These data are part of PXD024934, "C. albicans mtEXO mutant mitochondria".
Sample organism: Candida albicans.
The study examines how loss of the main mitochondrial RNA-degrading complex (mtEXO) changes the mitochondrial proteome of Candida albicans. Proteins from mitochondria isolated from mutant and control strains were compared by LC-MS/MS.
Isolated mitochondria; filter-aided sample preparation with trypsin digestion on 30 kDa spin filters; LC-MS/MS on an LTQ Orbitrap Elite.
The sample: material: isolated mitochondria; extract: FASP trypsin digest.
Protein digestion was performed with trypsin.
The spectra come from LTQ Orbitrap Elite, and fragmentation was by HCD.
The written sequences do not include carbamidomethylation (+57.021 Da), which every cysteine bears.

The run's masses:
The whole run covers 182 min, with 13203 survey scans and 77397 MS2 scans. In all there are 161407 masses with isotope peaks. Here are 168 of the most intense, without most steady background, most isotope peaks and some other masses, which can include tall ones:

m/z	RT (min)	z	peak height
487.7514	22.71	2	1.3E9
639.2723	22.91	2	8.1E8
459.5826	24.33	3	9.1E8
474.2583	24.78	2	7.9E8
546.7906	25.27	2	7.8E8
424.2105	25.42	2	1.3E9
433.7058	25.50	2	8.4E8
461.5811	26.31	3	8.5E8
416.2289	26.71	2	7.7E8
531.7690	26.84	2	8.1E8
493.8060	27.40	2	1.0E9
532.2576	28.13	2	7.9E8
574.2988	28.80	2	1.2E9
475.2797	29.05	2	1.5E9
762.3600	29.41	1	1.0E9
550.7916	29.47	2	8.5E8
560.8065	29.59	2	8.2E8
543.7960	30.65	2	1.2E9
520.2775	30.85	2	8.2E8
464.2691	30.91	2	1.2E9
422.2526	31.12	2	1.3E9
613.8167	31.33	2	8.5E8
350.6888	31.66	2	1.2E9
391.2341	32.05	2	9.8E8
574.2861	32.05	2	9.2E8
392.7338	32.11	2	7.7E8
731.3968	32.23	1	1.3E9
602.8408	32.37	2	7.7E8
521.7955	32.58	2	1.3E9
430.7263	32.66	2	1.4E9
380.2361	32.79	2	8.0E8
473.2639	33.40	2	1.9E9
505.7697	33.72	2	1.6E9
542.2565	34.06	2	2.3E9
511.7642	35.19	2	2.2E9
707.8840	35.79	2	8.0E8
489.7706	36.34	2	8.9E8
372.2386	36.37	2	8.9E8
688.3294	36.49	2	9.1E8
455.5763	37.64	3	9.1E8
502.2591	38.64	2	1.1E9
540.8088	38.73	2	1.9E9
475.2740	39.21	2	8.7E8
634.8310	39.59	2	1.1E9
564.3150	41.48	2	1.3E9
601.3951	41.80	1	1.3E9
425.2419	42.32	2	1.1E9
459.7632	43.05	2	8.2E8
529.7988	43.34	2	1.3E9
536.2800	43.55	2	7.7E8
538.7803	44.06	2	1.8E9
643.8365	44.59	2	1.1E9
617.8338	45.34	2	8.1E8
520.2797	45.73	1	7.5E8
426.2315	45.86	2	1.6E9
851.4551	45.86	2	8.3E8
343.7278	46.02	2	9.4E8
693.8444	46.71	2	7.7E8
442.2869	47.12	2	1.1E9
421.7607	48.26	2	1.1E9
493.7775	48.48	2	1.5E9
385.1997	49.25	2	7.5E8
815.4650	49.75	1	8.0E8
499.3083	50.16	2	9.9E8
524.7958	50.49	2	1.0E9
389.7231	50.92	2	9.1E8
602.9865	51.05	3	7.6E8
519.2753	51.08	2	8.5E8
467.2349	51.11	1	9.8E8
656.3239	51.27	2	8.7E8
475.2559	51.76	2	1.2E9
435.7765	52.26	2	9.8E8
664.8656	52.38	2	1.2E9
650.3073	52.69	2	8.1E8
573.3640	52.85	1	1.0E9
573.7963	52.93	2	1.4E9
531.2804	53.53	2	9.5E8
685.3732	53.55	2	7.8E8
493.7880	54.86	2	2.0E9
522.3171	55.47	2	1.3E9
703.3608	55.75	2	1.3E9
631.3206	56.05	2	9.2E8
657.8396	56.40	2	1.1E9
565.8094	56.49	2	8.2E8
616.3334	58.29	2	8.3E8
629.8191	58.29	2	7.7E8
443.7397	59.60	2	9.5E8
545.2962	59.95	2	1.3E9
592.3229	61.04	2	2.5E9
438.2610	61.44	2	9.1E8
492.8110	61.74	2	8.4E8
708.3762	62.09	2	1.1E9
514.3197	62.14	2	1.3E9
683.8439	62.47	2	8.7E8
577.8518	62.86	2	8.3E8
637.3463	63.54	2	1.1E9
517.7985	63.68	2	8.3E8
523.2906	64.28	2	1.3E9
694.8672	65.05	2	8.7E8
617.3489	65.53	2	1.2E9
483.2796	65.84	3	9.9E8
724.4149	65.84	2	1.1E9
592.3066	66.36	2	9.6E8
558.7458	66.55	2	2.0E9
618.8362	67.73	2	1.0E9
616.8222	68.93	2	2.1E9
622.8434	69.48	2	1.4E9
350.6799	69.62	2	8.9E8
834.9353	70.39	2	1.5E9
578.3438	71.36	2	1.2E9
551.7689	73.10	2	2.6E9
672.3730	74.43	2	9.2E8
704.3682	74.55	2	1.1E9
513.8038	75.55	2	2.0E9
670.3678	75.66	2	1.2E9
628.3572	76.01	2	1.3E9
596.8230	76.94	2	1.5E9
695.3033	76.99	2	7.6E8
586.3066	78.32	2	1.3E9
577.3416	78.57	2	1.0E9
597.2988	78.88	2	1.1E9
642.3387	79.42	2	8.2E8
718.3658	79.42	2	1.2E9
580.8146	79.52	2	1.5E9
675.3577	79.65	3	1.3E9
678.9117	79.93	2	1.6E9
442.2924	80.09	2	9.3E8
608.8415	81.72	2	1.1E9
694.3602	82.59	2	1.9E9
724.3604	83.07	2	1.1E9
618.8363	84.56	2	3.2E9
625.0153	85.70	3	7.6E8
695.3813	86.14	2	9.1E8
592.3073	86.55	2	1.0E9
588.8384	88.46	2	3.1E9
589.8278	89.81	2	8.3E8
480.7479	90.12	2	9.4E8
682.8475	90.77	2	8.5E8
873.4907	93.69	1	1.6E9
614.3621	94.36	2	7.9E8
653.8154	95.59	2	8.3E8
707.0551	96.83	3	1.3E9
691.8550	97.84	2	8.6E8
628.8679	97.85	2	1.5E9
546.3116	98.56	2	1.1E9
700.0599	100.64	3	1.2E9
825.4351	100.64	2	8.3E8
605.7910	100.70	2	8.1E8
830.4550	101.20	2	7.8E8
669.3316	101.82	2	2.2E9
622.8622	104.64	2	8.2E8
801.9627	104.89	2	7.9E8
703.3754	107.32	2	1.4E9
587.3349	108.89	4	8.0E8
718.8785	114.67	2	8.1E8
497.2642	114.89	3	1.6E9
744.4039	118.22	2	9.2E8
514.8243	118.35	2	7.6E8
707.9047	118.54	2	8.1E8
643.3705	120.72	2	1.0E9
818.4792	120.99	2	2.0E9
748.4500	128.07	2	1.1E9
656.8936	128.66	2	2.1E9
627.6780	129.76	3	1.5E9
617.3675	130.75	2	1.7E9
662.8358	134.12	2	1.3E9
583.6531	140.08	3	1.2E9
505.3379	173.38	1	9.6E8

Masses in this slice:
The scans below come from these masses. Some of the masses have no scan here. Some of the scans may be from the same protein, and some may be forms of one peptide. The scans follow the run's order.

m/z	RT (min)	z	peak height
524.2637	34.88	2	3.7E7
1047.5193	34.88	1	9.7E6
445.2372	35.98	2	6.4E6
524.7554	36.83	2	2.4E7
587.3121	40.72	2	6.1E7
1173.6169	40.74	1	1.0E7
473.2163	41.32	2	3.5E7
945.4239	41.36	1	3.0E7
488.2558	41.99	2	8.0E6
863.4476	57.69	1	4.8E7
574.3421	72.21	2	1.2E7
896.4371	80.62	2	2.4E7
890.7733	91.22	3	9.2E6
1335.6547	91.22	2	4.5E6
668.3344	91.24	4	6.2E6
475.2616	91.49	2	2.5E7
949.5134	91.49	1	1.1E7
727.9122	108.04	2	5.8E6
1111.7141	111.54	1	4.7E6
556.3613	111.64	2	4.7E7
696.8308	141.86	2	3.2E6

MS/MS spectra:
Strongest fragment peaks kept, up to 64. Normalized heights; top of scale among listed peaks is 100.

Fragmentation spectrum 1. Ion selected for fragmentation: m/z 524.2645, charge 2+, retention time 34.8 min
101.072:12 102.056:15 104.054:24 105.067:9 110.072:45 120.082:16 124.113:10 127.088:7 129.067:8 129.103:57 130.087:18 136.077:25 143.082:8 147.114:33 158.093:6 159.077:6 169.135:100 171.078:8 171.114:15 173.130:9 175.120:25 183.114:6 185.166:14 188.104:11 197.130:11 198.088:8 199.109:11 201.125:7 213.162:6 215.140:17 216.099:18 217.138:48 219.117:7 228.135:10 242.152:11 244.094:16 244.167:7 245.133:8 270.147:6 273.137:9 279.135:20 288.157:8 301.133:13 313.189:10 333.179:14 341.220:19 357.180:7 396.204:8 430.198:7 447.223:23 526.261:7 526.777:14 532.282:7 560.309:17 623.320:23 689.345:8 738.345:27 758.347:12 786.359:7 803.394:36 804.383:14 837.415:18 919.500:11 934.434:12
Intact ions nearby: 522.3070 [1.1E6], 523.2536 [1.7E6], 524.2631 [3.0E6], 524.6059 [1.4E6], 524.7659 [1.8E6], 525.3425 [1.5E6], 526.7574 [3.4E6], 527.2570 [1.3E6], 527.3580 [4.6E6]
Peaks accounted for: 102.056 -> E immonium; 104.054 -> M immonium; 129.103 -> y1-18; 130.087 -> y1-17; 147.114 -> y1; 217.138 -> a2; 245.133 -> b2; 333.179 -> y3; 357.180 -> internal NEI; 430.198 -> y4-17; 447.223 -> y4; 560.309 -> y5; 689.345 -> y6; 803.394 -> y7; 934.434 -> y8
Plausible peptides:
- LMNEINGEK (prob. 99%)

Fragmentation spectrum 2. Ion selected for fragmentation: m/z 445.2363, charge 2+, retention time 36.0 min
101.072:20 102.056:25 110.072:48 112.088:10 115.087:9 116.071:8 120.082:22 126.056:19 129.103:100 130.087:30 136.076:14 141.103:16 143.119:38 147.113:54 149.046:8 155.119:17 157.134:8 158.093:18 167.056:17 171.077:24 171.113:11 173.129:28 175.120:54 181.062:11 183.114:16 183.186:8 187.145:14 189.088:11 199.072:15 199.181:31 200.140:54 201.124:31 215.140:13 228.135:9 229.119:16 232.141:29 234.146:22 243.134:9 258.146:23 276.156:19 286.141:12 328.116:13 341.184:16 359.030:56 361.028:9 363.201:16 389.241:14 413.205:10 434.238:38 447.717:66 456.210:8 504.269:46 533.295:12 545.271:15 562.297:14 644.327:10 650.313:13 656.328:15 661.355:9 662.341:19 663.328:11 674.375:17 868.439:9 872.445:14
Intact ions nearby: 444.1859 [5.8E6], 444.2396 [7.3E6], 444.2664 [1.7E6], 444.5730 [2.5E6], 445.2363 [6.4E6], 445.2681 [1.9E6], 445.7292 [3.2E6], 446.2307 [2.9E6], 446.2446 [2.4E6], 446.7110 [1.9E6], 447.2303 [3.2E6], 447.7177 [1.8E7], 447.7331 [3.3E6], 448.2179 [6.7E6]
Peaks accounted for: 102.056 -> E immonium; 129.103 -> y1-18; 130.087 -> y1-17; 147.113 -> y1; 200.140 -> a2; 228.135 -> b2; 234.146 -> y2; 258.146 -> y5-18^2; 533.295 -> y5; 644.327 -> y6-18; 656.328 -> b6; 662.341 -> y6
Plausible peptides:
- NIEGELSK (prob. 98%)

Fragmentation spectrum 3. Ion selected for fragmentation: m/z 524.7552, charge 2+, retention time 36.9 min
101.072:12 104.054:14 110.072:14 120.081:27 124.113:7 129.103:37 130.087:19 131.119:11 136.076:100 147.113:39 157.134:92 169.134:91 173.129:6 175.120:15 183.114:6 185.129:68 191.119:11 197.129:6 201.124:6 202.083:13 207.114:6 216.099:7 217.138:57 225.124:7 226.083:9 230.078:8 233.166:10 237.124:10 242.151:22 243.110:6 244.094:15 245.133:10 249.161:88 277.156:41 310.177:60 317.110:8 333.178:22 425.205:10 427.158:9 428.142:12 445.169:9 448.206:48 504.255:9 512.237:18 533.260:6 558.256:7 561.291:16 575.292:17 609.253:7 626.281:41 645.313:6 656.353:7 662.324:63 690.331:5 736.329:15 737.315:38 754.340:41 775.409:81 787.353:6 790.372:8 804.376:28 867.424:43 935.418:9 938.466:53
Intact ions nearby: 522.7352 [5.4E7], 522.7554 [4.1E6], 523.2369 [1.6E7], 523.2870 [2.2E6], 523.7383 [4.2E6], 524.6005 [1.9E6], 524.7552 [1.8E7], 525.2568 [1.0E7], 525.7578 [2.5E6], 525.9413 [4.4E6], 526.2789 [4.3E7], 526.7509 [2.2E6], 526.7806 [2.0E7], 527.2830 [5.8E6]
Relative to scan 1, this peptide measures about 0.98 Da heavier. Shared peaks include that scan's b2, y1 and y3. Shifted by that mass: scan 1's y4 to 448.206, y5 to 561.291, y6 to 690.331, y7 to 804.376, y8 to 935.418.
Peaks accounted for: 104.054 -> M immonium; 129.103 -> y1-18; 130.087 -> y1-17; 147.113 -> y1; 217.138 -> a2; 245.133 -> b2; 333.178 -> y3; 448.206 -> y4; 561.291 -> y5; 690.331 -> y6; 787.353 -> y7-17; 804.376 -> y7; 935.418 -> y8
Plausible peptides:
- LMNEIN[+0.9840]GEK (prob. 99%)

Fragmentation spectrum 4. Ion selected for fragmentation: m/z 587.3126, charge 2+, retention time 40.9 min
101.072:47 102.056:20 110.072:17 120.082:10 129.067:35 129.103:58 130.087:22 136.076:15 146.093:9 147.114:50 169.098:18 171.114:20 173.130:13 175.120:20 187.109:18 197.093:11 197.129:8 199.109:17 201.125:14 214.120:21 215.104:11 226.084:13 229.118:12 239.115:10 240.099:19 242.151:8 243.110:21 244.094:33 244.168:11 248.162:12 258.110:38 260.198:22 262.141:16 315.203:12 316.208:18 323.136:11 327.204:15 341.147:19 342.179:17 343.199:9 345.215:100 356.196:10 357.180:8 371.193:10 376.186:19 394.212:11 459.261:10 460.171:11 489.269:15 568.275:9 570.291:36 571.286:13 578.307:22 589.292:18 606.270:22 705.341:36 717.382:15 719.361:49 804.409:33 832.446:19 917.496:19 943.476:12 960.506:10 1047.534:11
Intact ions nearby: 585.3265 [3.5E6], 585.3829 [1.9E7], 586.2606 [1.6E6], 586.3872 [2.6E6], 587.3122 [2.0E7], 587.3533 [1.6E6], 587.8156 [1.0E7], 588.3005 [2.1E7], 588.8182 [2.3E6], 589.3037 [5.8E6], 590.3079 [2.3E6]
Peaks accounted for: 101.072 -> Q immonium; 102.056 -> E immonium; 129.103 -> y1-18; 130.087 -> y1-17; 147.114 -> y1; 197.093 -> b2-17; 214.120 -> b2; 260.198 -> y2; 342.179 -> b3; 578.307 -> precursor-18^2; 719.361 -> y6; 832.446 -> y7; 943.476 -> y8-17; 960.506 -> y8
Plausible peptides:
- VNQISEQDLK (prob. 99%)

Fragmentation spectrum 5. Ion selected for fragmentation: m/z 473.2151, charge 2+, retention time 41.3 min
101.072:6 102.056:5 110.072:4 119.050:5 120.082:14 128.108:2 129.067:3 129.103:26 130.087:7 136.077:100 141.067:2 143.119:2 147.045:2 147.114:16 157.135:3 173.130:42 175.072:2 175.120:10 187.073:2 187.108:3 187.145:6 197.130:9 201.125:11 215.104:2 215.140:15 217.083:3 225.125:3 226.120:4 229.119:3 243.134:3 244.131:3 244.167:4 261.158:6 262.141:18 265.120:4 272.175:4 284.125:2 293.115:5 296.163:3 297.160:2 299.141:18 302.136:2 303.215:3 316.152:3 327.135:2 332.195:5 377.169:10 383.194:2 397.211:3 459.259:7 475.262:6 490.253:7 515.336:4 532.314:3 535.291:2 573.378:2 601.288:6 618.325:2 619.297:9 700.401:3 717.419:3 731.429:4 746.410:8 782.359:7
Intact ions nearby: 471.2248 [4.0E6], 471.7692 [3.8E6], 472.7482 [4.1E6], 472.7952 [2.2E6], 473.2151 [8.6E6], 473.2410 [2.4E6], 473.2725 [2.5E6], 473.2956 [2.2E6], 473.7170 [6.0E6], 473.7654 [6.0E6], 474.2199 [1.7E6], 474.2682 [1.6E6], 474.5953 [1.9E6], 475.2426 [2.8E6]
Peaks accounted for: 102.056 -> E immonium; 129.103 -> y1-18; 130.087 -> y1-17; 136.077 -> Y immonium; 147.114 -> y1; 201.125 -> internal LD-28; 215.140 -> internal EL-28; 225.125 -> internal EL-18; 229.119 -> internal LD; 243.134 -> internal EL; 244.131 -> y2-18; 262.141 -> y2; 265.120 -> internal YE-28; 293.115 -> internal YE; 299.141 -> a2; 327.135 -> b2; 377.169 -> y3; 490.253 -> y4; 601.288 -> y5-18; 619.297 -> y5; 782.359 -> y6
Plausible peptides:
- YYELDDK (prob. 99%)

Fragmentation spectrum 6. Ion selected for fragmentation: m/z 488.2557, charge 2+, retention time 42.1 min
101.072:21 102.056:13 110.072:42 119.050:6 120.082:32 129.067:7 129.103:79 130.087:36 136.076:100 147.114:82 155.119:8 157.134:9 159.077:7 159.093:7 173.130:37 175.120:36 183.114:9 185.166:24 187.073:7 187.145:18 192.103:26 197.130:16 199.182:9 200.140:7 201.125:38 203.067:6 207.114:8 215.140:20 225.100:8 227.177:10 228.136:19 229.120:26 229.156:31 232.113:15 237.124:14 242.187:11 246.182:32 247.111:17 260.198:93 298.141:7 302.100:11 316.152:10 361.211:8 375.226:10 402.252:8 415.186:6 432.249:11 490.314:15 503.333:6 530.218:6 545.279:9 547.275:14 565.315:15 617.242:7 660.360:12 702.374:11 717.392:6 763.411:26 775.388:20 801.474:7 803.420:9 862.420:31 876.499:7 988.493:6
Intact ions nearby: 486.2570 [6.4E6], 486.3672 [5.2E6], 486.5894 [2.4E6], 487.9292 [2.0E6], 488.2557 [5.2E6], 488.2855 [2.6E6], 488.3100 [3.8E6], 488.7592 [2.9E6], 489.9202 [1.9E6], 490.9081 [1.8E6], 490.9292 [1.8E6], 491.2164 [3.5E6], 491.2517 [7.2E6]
Peaks accounted for: 129.103 -> y1-18; 130.087 -> y1-17; 147.114 -> y1; 173.130 -> a2; 183.114 -> b2-18; 201.125 -> b2; 229.156 -> y2-17; 246.182 -> y2; 298.141 -> b3-18; 302.100 -> internal DAD; 316.152 -> b3; 361.211 -> y3; 415.186 -> internal DIDA; 432.249 -> y4; 547.275 -> y5; 660.360 -> y6; 775.388 -> y7; 862.420 -> y8
Plausible peptides:
- LSDIDADVK (prob. 99%)

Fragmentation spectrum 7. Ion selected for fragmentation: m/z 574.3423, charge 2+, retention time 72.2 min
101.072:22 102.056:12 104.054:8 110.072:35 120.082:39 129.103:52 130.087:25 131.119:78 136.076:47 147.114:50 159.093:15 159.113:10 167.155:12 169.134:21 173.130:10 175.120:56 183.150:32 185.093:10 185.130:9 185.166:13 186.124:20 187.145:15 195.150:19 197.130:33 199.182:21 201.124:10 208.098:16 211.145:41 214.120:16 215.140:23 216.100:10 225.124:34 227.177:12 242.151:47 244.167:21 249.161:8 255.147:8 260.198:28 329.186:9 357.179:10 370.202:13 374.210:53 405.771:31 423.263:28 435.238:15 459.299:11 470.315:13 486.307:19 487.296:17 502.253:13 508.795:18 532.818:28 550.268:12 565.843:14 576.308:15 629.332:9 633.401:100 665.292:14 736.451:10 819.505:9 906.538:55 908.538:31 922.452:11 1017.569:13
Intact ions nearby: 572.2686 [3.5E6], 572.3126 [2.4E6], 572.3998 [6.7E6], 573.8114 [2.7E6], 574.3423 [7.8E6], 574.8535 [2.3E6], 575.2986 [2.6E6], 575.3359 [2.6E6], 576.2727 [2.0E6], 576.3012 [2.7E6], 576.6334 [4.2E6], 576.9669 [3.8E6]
Peaks accounted for: 101.072 -> Q immonium; 129.103 -> y1-18; 130.087 -> y1-17; 136.076 -> Y immonium; 147.114 -> y1; 225.124 -> b2-17; 242.151 -> b2; 260.198 -> y2; 329.186 -> b3; 374.210 -> internal PLY; 423.263 -> y3; 487.296 -> internal PLYI; 508.795 -> y9-18^2; 633.401 -> y5; 819.505 -> y7; 906.538 -> y8; 1017.569 -> y9-17
Plausible peptides:
- IQSSVPLYIK (prob. 99%)

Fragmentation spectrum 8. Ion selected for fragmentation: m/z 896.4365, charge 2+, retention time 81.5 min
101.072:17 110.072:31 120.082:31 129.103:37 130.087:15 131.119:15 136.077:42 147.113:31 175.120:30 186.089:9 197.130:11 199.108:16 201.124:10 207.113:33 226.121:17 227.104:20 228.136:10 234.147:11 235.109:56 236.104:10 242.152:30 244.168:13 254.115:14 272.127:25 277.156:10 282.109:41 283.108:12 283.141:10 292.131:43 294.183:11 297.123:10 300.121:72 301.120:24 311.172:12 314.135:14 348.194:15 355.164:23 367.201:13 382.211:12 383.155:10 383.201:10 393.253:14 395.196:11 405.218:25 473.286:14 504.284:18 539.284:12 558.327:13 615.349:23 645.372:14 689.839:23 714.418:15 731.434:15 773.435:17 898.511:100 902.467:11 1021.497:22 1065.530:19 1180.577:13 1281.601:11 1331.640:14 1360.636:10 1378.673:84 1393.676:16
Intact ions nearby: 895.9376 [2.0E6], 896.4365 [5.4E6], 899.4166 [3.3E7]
Peaks accounted for: 101.072 -> a1; 120.082 -> F immonium; 129.103 -> y1-18; 130.087 -> y1-17; 147.113 -> y1; 186.089 -> b2; 234.147 -> y2; 283.108 -> b3-18; 301.120 -> b3; 383.155 -> b4-17; 558.327 -> y5; 615.349 -> y6; 714.418 -> y7
Plausible peptides:
- QGDVFDDEAVVGPQVSK via the M+2 peak (prob. 85%)

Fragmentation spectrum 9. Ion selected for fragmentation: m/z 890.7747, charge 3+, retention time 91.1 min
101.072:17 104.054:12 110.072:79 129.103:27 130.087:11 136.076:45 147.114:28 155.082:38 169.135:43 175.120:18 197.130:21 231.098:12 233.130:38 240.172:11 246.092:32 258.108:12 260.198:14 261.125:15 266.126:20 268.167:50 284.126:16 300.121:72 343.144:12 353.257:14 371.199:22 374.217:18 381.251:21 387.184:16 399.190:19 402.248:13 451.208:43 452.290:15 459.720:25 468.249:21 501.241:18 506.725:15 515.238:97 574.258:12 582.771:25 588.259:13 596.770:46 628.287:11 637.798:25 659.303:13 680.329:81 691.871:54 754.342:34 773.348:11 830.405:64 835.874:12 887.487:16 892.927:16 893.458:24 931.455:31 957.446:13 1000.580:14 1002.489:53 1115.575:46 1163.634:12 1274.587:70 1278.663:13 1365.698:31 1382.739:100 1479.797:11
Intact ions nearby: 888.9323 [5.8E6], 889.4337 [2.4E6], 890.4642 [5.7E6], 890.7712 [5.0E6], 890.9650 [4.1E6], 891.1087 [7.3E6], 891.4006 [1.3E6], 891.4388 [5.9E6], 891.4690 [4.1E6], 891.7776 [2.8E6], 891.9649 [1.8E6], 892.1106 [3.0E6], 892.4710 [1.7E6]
Peaks accounted for: 101.072 -> Q immonium; 110.072 -> H immonium; 129.103 -> y1-18; 130.087 -> y1-17; 136.076 -> Y immonium; 147.114 -> y1; 260.198 -> y2; 266.126 -> b2; 451.208 -> b7^2; 506.725 -> b8-17^2; 515.238 -> b8^2; 588.259 -> b9-17^2; 596.770 -> b9^2; 659.303 -> b5; 754.342 -> b12^2; 773.348 -> b6; 835.874 -> b13^2; 887.487 -> y7; 1000.580 -> y8; 1163.634 -> y9; 1278.663 -> y10; 1365.698 -> y11
Plausible peptides:
- HQQQHNQQYLSDYLQEEQILK (prob. 99%)

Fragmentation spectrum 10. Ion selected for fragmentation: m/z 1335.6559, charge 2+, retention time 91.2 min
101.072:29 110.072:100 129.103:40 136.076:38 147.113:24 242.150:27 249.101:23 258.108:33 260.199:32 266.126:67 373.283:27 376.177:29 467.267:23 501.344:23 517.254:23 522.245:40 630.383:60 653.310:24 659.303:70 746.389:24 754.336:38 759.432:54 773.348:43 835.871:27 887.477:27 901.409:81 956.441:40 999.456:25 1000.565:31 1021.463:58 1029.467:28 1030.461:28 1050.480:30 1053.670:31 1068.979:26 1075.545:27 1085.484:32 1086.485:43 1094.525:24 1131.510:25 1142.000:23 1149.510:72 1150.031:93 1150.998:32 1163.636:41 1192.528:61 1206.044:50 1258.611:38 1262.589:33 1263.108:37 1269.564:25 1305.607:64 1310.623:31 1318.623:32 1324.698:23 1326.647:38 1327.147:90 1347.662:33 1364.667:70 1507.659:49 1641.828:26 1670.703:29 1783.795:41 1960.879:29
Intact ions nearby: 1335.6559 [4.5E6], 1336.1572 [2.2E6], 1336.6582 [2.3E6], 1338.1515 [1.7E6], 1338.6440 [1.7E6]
Same neutral mass as scan 9, at another charge and at about the same time. Recurring here: that scan's b6, b12^2, b13^2, y1, y2, y7, y8 and y9.
Peaks accounted for: 101.072 -> Q immonium; 110.072 -> H immonium; 129.103 -> y1-18; 136.076 -> Y immonium; 147.113 -> y1; 242.150 -> internal LQ; 249.101 -> b2-17; 258.108 -> internal QE; 260.199 -> y2; 266.126 -> b2; 373.283 -> y3; 376.177 -> b3-18; 501.344 -> y4; 522.245 -> b4; 630.383 -> y5; 653.310 -> b10^2; 659.303 -> b5; 754.336 -> b12^2; 759.432 -> y6; 773.348 -> b6; 835.871 -> b13^2; 887.477 -> y7; 901.409 -> b7; 956.441 -> b15^2; 1000.565 -> y8; 1029.467 -> b8; 1030.461 -> b8 M+1; 1085.484 -> b17^2; 1149.510 -> b18^2; 1163.636 -> y9; 1192.528 -> b9; 1206.044 -> b19^2; 1258.611 -> y20-17^2; 1262.589 -> b20^2; 1305.607 -> b10; 1326.647 -> precursor-18^2; 1327.147 -> precursor-17^2; 1347.662 -> y11-18; 1507.659 -> b12; 1641.828 -> y13; 1670.703 -> b13; 1783.795 -> b14
Plausible peptides:
- HQQQHNQQYLSDYLQEEQILK (prob. 99%)

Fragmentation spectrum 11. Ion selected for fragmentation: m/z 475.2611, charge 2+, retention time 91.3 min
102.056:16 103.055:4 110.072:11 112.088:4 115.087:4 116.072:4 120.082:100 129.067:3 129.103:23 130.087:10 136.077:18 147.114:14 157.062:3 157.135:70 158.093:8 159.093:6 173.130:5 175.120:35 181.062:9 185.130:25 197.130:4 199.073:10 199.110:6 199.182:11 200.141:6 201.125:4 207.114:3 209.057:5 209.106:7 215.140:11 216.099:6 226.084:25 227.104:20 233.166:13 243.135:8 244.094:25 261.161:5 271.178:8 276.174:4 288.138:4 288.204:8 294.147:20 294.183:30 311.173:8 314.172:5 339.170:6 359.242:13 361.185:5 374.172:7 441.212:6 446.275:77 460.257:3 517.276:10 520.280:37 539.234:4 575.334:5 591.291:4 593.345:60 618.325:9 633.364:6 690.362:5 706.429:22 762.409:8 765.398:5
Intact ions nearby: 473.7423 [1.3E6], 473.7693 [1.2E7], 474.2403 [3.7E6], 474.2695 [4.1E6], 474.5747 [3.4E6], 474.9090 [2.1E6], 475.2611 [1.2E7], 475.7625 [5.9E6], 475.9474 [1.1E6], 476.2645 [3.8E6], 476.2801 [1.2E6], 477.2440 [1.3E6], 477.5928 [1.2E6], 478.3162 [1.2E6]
Peaks accounted for: 102.056 -> a1; 112.088 -> R-17 immonium; 120.082 -> F immonium; 158.093 -> y1-17; 175.120 -> y1; 216.099 -> a2; 226.084 -> b2-18; 233.166 -> internal LF-28; 244.094 -> b2; 261.161 -> internal LF; 271.178 -> y2-17; 288.204 -> y2; 339.170 -> b3-18; 359.242 -> y3; 446.275 -> y4; 575.334 -> y5-18; 593.345 -> y5; 706.429 -> y6
Plausible peptides:
- ENLFSALR (prob. 99%)
Apparently also in the isolation window: ALEIPEFK, 2+, precursor 473.77. Ions: 147.114 -> y1; 185.130 -> b2; 294.183 -> y2; 314.172 -> b3; 520.280 -> y4; 633.364 -> y5; 762.409 -> y6

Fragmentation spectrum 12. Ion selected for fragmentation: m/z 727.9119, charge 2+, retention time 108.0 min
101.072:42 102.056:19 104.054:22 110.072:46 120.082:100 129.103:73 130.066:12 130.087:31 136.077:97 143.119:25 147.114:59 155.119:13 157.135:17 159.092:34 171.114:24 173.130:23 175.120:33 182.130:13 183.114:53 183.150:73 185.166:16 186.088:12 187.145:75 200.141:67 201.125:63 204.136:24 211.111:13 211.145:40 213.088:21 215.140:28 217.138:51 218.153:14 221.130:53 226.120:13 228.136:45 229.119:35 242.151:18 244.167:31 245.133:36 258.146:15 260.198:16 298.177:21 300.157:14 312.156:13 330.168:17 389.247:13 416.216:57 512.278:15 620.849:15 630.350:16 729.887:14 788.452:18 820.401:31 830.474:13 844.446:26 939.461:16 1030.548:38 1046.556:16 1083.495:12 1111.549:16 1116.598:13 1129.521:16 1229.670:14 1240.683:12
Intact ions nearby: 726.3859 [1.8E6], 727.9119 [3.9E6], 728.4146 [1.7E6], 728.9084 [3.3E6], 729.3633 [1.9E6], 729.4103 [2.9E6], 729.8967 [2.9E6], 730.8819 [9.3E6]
Peaks accounted for: 129.103 -> y1-18; 130.087 -> y1-17; 147.114 -> y1; 187.145 -> a2; 204.136 -> y2; 215.140 -> b2; 298.177 -> internal PLS; 416.216 -> y4; 512.278 -> y5-17; 620.849 -> y12^2; 630.350 -> y6; 844.446 -> y8; 1030.548 -> y10; 1240.683 -> y12
Plausible peptides:
- TIPLSVDVTLPDGK (prob. 99%)

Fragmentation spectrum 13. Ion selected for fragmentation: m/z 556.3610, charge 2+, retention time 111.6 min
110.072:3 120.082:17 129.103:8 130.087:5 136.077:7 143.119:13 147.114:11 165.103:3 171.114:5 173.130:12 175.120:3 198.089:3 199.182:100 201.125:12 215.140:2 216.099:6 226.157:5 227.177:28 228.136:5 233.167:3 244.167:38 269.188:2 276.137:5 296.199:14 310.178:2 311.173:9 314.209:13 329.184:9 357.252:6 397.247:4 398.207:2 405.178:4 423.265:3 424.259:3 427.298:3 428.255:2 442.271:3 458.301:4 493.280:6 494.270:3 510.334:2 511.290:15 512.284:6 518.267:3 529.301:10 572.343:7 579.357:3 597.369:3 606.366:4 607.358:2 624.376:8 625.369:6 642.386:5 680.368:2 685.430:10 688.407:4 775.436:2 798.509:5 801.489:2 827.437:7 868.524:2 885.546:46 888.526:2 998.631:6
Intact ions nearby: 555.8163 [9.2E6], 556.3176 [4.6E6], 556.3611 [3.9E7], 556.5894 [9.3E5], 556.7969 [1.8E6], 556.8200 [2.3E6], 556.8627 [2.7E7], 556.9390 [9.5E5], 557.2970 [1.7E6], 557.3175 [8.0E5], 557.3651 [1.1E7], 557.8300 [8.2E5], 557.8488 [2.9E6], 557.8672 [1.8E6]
Peaks accounted for: 129.103 -> y1-18; 130.087 -> y1-17; 147.114 -> y1; 173.130 -> internal IS-28; 198.089 -> internal NT-18; 199.182 -> a2; 201.125 -> internal IS; 215.140 -> internal TL; 216.099 -> internal NT; 226.157 -> y2-18; 227.177 -> b2; 228.136 -> internal LN; 244.167 -> y2; 296.199 -> b3-18; 311.173 -> internal LNT-18; 314.209 -> b3; 329.184 -> internal LNT; 357.252 -> y3; 427.298 -> b4; 428.255 -> internal SLLN; 442.271 -> internal LLNT; 458.301 -> y4; 572.343 -> y5; 685.430 -> y6; 798.509 -> y7; 868.524 -> y8-17; 885.546 -> y8; 998.631 -> y9
Plausible peptides:
- IISLLNTLPK (prob. 99%)

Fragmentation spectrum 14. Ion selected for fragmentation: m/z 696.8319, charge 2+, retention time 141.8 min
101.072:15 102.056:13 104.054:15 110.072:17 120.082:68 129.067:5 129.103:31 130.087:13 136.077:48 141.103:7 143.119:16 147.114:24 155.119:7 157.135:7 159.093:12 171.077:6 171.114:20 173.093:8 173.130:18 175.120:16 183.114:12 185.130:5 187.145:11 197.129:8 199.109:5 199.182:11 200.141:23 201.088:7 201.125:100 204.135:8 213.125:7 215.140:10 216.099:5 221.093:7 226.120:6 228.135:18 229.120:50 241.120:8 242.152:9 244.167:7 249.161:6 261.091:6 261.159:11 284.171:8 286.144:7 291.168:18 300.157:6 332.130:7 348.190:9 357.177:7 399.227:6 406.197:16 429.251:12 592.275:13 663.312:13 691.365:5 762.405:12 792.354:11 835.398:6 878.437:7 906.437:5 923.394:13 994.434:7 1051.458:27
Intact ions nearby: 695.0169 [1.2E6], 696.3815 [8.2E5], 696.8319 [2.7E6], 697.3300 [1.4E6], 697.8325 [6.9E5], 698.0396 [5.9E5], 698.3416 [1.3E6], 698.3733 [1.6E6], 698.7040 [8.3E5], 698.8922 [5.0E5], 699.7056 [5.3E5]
Peaks accounted for: 102.056 -> E immonium; 104.054 -> M immonium; 129.103 -> y1-18; 130.087 -> y1-17; 147.114 -> y1; 159.093 -> W immonium; 201.125 -> a2; 204.135 -> y2; 229.120 -> b2; 242.152 -> internal LGA; 291.168 -> y3; 332.130 -> internal AME; 399.227 -> b4; 406.197 -> y4; 592.275 -> y5; 663.312 -> y6; 792.354 -> y7; 923.394 -> y8; 994.434 -> y9; 1051.458 -> y10
Plausible peptides:
- DLLGAMEAWDSGK (prob. 99%)

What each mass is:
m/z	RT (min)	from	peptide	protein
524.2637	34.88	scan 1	LMNEINGEK	Cytochrome B pre-mRNA-processing protein 6 (Q5A2K4)
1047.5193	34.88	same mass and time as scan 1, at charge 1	LMNEINGEK	Cytochrome B pre-mRNA-processing protein 6 (Q5A2K4)
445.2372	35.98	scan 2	NIEGELSK	Aldehyde dehydrogenase domain-containing protein (A0A1D8PSW6)
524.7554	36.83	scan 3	LMNEIN[+0.9840]GEK	Cytochrome B pre-mRNA-processing protein 6 (Q5A2K4)
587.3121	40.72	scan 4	VNQISEQDLK	Cytochrome B pre-mRNA-processing protein 6 (Q5A2K4)
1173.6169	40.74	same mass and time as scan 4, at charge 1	VNQISEQDLK	Cytochrome B pre-mRNA-processing protein 6 (Q5A2K4)
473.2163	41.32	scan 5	YYELDDK	Cytochrome B pre-mRNA-processing protein 6 (Q5A2K4)
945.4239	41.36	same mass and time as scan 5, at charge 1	YYELDDK	Cytochrome B pre-mRNA-processing protein 6 (Q5A2K4)
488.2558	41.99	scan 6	LSDIDADVK	Uncharacterized protein (Q5AD30)
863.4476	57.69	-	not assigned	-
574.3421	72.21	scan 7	IQSSVPLYIK	Uncharacterized protein (Q5AD30)
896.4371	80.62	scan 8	QGDVFDDEAVVGPQVSK via the M+2 peak	Aldehyde dehydrogenase domain-containing protein (A0A1D8PSW6)
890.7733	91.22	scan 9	HQQQHNQQYLSDYLQEEQILK	Uncharacterized protein (Q5AD30)
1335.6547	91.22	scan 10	HQQQHNQQYLSDYLQEEQILK	Uncharacterized protein (Q5AD30)
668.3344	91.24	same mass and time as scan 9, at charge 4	HQQQHNQQYLSDYLQEEQILK	Uncharacterized protein (Q5AD30)
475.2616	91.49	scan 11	ENLFSALR	Cytochrome B pre-mRNA-processing protein 6 (Q5A2K4)
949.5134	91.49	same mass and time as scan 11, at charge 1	ENLFSALR	Cytochrome B pre-mRNA-processing protein 6 (Q5A2K4)
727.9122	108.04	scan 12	TIPLSVDVTLPDGK	Aldehyde dehydrogenase domain-containing protein (A0A1D8PSW6)
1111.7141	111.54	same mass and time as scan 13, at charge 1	IISLLNTLPK	Cytochrome B pre-mRNA-processing protein 6 (Q5A2K4)
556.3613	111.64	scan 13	IISLLNTLPK	Cytochrome B pre-mRNA-processing protein 6 (Q5A2K4)
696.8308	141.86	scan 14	DLLGAMEAWDSGK	Aldehyde dehydrogenase domain-containing protein (A0A1D8PSW6)

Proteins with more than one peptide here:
- Scans 1, 3, 4, 5, 11 and 13: 5 peptides of Cytochrome B pre-mRNA-processing protein 6 (CAALFM_C207800WA, Q5A2K4). These scans cover residues 11-20, 43-52, 69-75, 89-97 and 99-106 of its 112 residues.
- Scans 2, 8, 12 and 14: 4 peptides of Aldehyde dehydrogenase domain-containing protein (CAALFM_CR04870CA, A0A1D8PSW6). These scans cover residues 2-15, 98-110, 329-345 and 372-379 of its 501 residues.
- Scans 6, 7, 9 and 10: 3 peptides of Uncharacterized protein (CAALFM_C200870WA, Q5AD30). These scans cover residues 26-46, 129-137 and 142-151 of its 152 residues.